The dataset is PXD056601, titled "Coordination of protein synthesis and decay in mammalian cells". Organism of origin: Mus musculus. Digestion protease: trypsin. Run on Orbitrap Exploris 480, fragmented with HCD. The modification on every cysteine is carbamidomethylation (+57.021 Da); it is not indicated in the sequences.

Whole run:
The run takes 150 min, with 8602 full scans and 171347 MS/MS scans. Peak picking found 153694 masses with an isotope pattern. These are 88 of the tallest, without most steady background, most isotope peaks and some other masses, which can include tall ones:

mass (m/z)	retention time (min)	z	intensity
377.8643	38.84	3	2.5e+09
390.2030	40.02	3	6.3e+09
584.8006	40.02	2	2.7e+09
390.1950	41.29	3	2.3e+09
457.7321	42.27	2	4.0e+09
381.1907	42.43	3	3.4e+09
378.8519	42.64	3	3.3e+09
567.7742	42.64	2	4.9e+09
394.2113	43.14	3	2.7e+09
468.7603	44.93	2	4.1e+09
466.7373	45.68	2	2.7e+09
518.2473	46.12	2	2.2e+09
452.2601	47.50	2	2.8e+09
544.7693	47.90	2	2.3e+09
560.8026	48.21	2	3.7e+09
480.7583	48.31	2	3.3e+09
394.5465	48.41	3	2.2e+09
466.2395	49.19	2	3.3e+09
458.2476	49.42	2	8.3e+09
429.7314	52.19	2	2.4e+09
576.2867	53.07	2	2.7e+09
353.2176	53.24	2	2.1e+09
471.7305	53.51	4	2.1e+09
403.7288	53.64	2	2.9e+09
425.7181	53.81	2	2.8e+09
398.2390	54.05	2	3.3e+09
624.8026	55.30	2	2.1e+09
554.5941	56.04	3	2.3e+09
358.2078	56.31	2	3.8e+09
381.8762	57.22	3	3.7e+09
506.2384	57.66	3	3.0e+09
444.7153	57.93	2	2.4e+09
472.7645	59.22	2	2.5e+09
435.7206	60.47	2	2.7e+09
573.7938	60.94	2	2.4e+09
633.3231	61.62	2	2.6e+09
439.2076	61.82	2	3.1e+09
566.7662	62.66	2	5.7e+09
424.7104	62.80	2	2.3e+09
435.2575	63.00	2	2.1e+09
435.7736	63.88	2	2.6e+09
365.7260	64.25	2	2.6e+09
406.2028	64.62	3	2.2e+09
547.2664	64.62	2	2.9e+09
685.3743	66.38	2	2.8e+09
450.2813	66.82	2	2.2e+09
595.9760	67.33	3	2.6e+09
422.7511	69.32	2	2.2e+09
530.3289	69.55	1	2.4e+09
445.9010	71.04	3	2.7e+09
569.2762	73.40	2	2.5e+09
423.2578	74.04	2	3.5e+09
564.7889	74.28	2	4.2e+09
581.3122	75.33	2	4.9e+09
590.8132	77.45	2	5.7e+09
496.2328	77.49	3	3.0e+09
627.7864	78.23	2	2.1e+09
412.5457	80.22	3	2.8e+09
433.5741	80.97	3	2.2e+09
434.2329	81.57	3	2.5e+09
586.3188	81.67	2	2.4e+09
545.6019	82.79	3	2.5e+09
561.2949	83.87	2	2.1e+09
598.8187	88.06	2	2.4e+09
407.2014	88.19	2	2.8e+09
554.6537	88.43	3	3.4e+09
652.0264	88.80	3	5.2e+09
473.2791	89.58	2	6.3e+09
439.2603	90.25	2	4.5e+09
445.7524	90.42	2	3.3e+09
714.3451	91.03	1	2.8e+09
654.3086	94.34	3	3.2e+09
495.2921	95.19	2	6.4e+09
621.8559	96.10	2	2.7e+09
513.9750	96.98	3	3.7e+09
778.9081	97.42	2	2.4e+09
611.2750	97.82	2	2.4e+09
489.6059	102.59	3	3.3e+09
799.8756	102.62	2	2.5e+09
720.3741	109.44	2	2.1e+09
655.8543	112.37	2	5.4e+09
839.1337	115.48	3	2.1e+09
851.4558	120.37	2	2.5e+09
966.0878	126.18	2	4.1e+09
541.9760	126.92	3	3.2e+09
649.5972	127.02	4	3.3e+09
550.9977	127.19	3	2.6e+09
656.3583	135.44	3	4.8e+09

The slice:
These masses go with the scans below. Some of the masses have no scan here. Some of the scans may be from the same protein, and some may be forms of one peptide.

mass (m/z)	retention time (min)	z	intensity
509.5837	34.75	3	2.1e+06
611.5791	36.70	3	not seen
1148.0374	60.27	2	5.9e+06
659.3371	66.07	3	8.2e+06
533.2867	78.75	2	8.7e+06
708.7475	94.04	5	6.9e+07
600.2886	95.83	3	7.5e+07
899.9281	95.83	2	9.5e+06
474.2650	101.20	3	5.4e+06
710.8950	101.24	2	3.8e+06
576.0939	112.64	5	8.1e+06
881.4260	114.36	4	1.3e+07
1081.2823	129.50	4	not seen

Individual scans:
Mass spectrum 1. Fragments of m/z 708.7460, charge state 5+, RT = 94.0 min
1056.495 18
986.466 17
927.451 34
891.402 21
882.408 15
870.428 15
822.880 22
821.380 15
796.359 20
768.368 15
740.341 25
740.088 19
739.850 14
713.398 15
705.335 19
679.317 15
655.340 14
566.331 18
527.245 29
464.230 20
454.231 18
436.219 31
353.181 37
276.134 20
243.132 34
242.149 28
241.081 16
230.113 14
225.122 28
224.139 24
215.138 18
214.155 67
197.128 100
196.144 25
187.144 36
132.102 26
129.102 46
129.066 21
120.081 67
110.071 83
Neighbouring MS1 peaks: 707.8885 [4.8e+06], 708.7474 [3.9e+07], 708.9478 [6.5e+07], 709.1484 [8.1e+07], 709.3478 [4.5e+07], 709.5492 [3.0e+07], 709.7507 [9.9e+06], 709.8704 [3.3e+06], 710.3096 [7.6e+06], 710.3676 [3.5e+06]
Peaks accounted for: 132.102 is y1+, 527.245 is y4+, 655.340 is y5+, 870.428 is y7+, 927.451 is y8+, 464.230 is y8++, 1056.495 is y9+, 891.402 is y15++, 242.149 is b2+, 243.132 is y2-H2O+, 224.139 is b2-H2O+, 225.122 is b2-NH3+, 353.181 is b3-NH3+, 454.231 is b4-NH3+, 566.331 is b5-H2O+, 713.398 is b6-H2O+, 214.155 is a2+, 187.144 is internal-TL-CO, 197.128 is internal-TL-H2O, 215.138 is internal-TL, 230.113 is internal-QT, 276.134 is internal-FQ, 110.071 is imm(H), 120.081 is imm(F)
Interpretation: QLQTLFQEEKELGTLHTEETQEGSQKHEEL
How sure: good, 90%
Source protein: UDP-glucose:glycoprotein glucosyltransferase 1 (Uggt1, Q6P5E4)

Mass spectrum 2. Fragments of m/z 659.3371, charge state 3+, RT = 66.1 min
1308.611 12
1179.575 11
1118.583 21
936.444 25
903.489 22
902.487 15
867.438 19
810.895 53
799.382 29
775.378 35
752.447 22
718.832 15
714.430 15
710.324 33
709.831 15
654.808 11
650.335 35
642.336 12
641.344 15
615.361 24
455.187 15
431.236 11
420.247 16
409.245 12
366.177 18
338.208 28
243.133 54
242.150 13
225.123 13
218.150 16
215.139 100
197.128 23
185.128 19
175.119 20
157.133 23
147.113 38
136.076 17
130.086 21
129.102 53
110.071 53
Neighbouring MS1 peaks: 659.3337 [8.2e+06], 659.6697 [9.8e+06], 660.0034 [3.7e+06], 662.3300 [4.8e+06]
Peaks accounted for: 147.113 is y1+, 218.150 is y2+, 420.247 is y4+, 799.382 is y7+, 936.444 is y8+, 1308.611 is y11+, 654.808 is y11++, 718.832 is y12++, 775.378 is y13++, 810.895 is y14++, 867.438 is y15++, 243.133 is b2+, 129.102 is y1-H2O+, 130.086 is y1-NH3+, 709.831 is y12-H2O++, 710.324 is y12-NH3++, 225.123 is b2-H2O+, 338.208 is b3-H2O+, 409.245 is b4-H2O+, 215.139 is a2+, 157.133 is internal-IA-CO, 185.128 is internal-IA, 242.150 is internal-LQ, 110.071 is imm(H), 136.076 is imm(Y)
Interpretation: ELIALQEDKHSYETTAK
How sure: firm, 99%
Source protein: Sarcolemmal membrane-associated protein (Slmap, Q3URD3)

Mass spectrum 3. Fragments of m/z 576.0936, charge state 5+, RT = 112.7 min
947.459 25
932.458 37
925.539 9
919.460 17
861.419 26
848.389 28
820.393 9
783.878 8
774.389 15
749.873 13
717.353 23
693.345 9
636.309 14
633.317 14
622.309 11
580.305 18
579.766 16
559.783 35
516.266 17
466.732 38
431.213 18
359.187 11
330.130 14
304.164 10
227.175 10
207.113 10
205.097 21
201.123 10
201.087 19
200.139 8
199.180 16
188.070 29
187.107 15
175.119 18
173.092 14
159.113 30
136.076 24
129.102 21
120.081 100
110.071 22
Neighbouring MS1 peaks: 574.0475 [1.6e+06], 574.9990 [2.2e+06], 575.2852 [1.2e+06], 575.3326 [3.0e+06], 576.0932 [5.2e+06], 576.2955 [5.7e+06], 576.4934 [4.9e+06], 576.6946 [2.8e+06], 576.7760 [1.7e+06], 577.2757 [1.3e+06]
Peaks accounted for: 175.119 is y1+, 304.164 is y2+, 580.305 is y4+, 359.187 is y5++, 774.389 is y6+, 861.419 is y7+, 431.213 is y7++, 932.458 is y8+, 466.732 is y8++, 516.266 is y9++, 559.783 is y10++, 633.317 is y11++, 201.087 is b2+, 330.130 is b3+, 579.766 is b10++, 636.309 is b11++, 749.873 is b13++, 173.092 is a2+, 159.113 is internal-SV-CO, 187.107 is internal-SV, 199.180 is internal-II-CO, 227.175 is internal-II, 110.071 is imm(H), 120.081 is imm(F), 136.076 is imm(Y)
Interpretation: AEEVKQDKDDIINIFSVASGHLYER
How sure: firm, 99%
Source protein: UDP-glucose:glycoprotein glucosyltransferase 1 (Uggt1, Q6P5E4)

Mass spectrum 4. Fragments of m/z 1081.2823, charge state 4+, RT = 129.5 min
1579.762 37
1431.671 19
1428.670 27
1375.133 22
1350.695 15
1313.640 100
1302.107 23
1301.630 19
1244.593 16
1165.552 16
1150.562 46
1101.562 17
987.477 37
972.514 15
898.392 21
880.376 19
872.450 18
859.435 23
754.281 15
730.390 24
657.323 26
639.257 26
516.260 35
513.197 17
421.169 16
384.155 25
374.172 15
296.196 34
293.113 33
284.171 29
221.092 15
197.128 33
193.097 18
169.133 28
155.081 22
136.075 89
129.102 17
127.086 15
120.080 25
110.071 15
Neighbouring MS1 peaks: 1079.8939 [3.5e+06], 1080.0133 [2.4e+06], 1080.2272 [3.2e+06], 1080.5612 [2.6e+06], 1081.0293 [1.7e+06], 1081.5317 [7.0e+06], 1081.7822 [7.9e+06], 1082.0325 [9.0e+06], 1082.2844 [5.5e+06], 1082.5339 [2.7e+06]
Peaks accounted for: 284.171 is y2+, 516.260 is y4+, 730.390 is y6+, 859.435 is y7+, 972.514 is y8+, 1101.562 is y9+, 1313.640 is y11+, 657.323 is y11++, 1428.670 is y12+, 1150.562 is y19++, 1244.593 is y21++, 1375.133 is y23++, 1431.671 is y24++, 221.092 is b2+, 384.155 is b3+, 513.197 is b4+, 898.392 is b8+, 1165.552 is b11+, 129.102 is y1-H2O+, 880.376 is b8-H2O+, 193.097 is a2+, 127.086 is internal-GP-CO, 155.081 is internal-GP, 169.133 is internal-PV-CO, 197.128 is internal-PV, 293.113 is internal-YE, 296.196 is internal-PVV, 374.172 is internal-PFE, 421.169 is internal-YEQ, 110.071 is imm(H), 120.080 is imm(F), 136.075 is imm(Y)
Interpretation: GYYEQTGVGPLPVVLFNGMPFEKEQLDPDELETITMHK
How sure: good, 90%
Source protein: UDP-glucose:glycoprotein glucosyltransferase 1 (Uggt1, Q6P5E4)

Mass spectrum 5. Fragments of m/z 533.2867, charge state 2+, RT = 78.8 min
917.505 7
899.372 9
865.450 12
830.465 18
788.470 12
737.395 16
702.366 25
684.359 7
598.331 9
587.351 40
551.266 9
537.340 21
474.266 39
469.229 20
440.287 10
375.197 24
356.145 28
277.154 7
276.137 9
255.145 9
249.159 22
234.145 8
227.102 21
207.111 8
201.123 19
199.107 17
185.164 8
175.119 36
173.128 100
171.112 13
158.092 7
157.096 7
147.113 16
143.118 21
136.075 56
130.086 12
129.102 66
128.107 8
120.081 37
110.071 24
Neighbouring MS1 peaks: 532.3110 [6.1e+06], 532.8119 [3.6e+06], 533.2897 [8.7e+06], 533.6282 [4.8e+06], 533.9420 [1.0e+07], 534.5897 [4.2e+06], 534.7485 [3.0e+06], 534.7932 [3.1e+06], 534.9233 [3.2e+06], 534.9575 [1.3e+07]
Peaks accounted for: 175.119 is y1+, 737.395 is y6+, 865.450 is y7+, 201.123 is b2+, 158.092 is y1-NH3+, 173.128 is a2+, 120.081 is imm(F)
Interpretation: SLQSSFQLR
How sure: good, 85%
Alternatives: SLQSAQYLR (speculative, 5%)
Another sequence also explains some of the peaks.
Source protein: Sarcolemmal membrane-associated protein (Slmap, Q3URD3)

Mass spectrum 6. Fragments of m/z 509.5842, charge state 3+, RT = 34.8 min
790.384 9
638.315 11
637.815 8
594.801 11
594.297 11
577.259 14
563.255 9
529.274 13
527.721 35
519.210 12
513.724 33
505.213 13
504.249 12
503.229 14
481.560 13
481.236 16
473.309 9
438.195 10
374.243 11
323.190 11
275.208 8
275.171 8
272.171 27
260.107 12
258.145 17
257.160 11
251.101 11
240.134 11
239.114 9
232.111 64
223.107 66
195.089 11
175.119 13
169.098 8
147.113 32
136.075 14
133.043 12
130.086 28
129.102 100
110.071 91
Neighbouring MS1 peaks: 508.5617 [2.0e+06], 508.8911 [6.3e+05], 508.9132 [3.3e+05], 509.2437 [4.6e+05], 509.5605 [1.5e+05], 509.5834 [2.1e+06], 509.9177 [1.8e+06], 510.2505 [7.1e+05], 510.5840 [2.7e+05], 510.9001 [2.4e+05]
Peaks accounted for: 147.113 is y1+, 275.171 is y2+, 374.243 is y3+, 473.309 is y4+, 260.107 is b2+, 503.229 is b4+, 527.721 is b9++, 577.259 is b10++, 129.102 is y1-H2O+, 130.086 is y1-NH3+, 257.160 is y2-H2O+, 258.145 is y2-NH3+, 504.249 is y9-NH3++, 519.210 is b9-NH3++, 133.043 is a1+, 232.111 is a2+, 110.071 is imm(H)
Interpretation: CVKDQN(+0.98)GNHVVQK
How sure: fair, 70%
Alternatives: CVKDQNGN(+0.98)HVVQK (speculative, 15%); CVKDQ(+0.98)NGNHVVQK (speculative, 10%)
Too few site-determining ions to place the modification firmly.
Source protein: Pumilio homolog 1 (Pum1, Q80U78) (or a close relative)

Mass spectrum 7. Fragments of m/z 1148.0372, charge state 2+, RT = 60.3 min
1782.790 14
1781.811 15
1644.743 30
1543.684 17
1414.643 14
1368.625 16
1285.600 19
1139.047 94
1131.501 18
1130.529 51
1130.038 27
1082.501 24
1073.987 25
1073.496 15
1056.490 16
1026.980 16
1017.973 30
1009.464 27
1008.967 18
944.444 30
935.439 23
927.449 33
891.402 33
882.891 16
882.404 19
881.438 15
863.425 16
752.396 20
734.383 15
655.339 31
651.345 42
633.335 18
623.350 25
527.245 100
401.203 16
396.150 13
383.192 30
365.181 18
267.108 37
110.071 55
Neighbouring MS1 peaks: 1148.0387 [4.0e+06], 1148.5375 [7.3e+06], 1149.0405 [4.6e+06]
Against scan 1, this peptide measures about 1244.63 Da lighter. Shared peaks include scan 1's y4+, y5+, y8+, y9+ and y15++.
Peaks accounted for: 527.245 is y4+, 655.339 is y5+, 927.449 is y8+, 1056.490 is y9+, 1285.600 is y11+, 1414.643 is y12+, 1543.684 is y13+, 1644.743 is y14+, 1781.811 is y15+, 891.402 is y15++, 1026.980 is y18++, 401.203 is b4+, 651.345 is b6+, 752.396 is b7+, 881.438 is b8+, 1368.625 is b12+, 1017.973 is b18++, 1082.501 is b19++, 882.404 is y15-H2O++, 882.891 is y15-NH3++, 383.192 is b4-H2O+, 633.335 is b6-H2O+, 734.383 is b7-H2O+, 863.425 is b8-H2O+, 944.444 is b17-H2O++, 1008.967 is b18-H2O++, 1009.464 is b18-NH3++, 1073.496 is b19-H2O++, 1073.987 is b19-NH3++, 623.350 is a6+, 1139.047 is precursor-H2O++, 267.108 is internal-HE, 396.150 is internal-HEE, 110.071 is imm(H)
Interpretation: ELGTLHTEETQEGSQKHEEL
How sure: firm, 99%
Source protein: UDP-glucose:glycoprotein glucosyltransferase 1 (Uggt1, Q6P5E4)

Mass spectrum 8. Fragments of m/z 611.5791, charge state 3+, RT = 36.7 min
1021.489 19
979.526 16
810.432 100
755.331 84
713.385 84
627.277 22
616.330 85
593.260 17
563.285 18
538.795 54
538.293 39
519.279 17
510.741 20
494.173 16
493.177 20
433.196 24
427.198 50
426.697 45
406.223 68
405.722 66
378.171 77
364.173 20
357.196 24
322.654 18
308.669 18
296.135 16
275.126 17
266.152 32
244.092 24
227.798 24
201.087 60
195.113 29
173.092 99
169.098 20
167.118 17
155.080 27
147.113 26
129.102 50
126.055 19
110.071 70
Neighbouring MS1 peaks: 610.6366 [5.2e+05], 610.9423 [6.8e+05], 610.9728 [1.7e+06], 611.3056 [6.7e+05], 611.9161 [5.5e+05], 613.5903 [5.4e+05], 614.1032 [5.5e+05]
Peaks accounted for: no assignments
Interpretation: none found

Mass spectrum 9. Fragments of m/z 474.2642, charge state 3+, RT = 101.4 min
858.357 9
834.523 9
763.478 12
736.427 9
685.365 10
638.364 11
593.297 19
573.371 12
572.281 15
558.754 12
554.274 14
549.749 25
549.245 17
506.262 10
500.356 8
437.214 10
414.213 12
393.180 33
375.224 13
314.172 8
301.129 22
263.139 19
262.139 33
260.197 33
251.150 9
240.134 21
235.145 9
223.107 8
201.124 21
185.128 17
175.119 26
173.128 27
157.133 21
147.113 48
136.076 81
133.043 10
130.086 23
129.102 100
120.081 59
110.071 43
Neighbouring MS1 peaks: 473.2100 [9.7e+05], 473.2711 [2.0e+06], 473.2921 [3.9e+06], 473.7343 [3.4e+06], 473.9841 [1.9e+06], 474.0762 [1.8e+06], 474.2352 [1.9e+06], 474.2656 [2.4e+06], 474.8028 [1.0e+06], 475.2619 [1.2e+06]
Peaks accounted for: 147.113 is y1+, 260.197 is y2+, 375.224 is y3+, 736.427 is y6+, 301.129 is b2+, 414.213 is b3+, 572.281 is b5+, 685.365 is b6+, 129.102 is y1-H2O+, 130.086 is y1-NH3+, 554.274 is b5-H2O+, 314.172 is internal-VVD, 110.071 is imm(H), 136.076 is imm(Y)
Interpretation: YHISALYVVDLK
How sure: firm, 99%
Source protein: UDP-glucose:glycoprotein glucosyltransferase 1 (Uggt1, Q6P5E4)

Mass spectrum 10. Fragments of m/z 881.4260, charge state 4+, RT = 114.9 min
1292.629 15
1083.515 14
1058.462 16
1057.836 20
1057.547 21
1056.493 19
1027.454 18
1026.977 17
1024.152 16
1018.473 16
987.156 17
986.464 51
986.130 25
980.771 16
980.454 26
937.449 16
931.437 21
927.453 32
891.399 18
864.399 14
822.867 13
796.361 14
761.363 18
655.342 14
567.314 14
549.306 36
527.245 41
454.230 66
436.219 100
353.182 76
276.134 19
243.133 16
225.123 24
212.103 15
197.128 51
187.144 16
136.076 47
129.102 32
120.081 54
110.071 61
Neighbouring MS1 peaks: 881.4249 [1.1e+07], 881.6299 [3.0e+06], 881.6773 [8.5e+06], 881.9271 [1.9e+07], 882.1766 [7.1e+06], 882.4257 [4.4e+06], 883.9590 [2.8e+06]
Against scan 1, this peptide measures about 17.02 Da lighter. Shared peaks include that scan's y4+, y5+, y8+, y9+ and y15++.
Peaks accounted for: 527.245 is y4+, 655.342 is y5+, 927.453 is y8+, 1056.493 is y9+, 822.867 is y14++, 891.399 is y15++, 1026.977 is y18++, 1083.515 is y19++, 986.130 is y25+++, 225.123 is b2+, 353.182 is b3+, 454.230 is b4+, 567.314 is b5+, 243.133 is y2-H2O+, 436.219 is b4-H2O+, 549.306 is b5-H2O+, 197.128 is a2+, 276.134 is internal-FQ, 110.071 is imm(H), 120.081 is imm(F), 986.464 is y25+++ isotope
Interpretation: (-17.03)-QLQTLFQEEKELGTLHTEETQEGSQKHEEL
How sure: good, 90%
Source protein: UDP-glucose:glycoprotein glucosyltransferase 1 (Uggt1, Q6P5E4)

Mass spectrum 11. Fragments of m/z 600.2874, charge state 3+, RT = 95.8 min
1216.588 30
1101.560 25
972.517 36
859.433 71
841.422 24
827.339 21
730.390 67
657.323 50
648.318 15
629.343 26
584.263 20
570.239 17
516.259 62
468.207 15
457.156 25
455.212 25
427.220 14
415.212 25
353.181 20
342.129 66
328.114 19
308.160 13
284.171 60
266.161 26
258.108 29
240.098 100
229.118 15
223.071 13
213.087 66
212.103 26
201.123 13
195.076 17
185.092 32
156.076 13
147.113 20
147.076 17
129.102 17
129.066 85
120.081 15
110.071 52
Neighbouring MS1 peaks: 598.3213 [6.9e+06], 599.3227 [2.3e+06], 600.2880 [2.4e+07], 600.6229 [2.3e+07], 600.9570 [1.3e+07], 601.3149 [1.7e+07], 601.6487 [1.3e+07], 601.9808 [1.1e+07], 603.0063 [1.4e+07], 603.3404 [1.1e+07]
Relative to scan 4, the neutral mass is about 2523.26 Da lighter. The peaks in common include scan 4's y2+, y4+, y6+, y7+, y8+, y9+ and y11++.
Peaks accounted for: 147.113 is y1+, 284.171 is y2+, 415.212 is y3+, 516.259 is y4+, 629.343 is y5+, 730.390 is y6+, 859.433 is y7+, 972.517 is y8+, 1101.560 is y9+, 1216.588 is y10+, 657.323 is y11++, 258.108 is b2+, 827.339 is b7+, 129.102 is y1-H2O+, 266.161 is y2-H2O+, 841.422 is y7-H2O+, 648.318 is y11-H2O++, 240.098 is b2-H2O+, 353.181 is b3-H2O+, 468.207 is b4-H2O+, 185.092 is internal-DP-CO, 201.123 is internal-LD-CO, 213.087 is internal-DP, 229.118 is internal-LD, 328.114 is internal-DPD, 342.129 is internal-PDE, 455.212 is internal-PDEL, 457.156 is internal-DPDE, 110.071 is imm(H)
Interpretation: EQLDPDELETITMHK
How sure: firm, 99%
Source protein: UDP-glucose:glycoprotein glucosyltransferase 1 (Uggt1, Q6P5E4)

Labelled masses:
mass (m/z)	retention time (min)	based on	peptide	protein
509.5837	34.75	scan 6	CVKDQN(+0.98)GNHVVQK (site uncertain)	Pum1 (or a close relative)
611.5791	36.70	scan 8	unknown	-
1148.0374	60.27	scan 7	ELGTLHTEETQEGSQKHEEL	Uggt1
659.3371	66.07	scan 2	ELIALQEDKHSYETTAK	Slmap
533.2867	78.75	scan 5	SLQSSFQLR	Slmap
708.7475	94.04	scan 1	QLQTLFQEEKELGTLHTEETQEGSQKHEEL	Uggt1
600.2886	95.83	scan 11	EQLDPDELETITMHK	Uggt1
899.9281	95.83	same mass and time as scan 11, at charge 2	EQLDPDELETITMHK	Uggt1
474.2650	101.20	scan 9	YHISALYVVDLK	Uggt1
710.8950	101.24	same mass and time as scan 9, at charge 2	YHISALYVVDLK	Uggt1
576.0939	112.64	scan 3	AEEVKQDKDDIINIFSVASGHLYER	Uggt1
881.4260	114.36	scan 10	(-17.03)-QLQTLFQEEKELGTLHTEETQEGSQKHEEL	Uggt1
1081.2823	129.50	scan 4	GYYEQTGVGPLPVVLFNGMPFEKEQLDPDELETITMHK	Uggt1

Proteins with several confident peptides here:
- Scans 1, 3, 4, 7, 9, 10 and 11: 6 peptides of UDP-glucose:glycoprotein glucosyltransferase 1 (Uggt1, Q6P5E4). These scans cover residues 621-658, 1245-1269, 1412-1423 and 1522-1551 of its 1551 residues.
- Scans 2 and 5: 2 peptides of Sarcolemmal membrane-associated protein (Slmap, Q3URD3). These scans cover residues 239-255 and 649-657 of its 845 residues.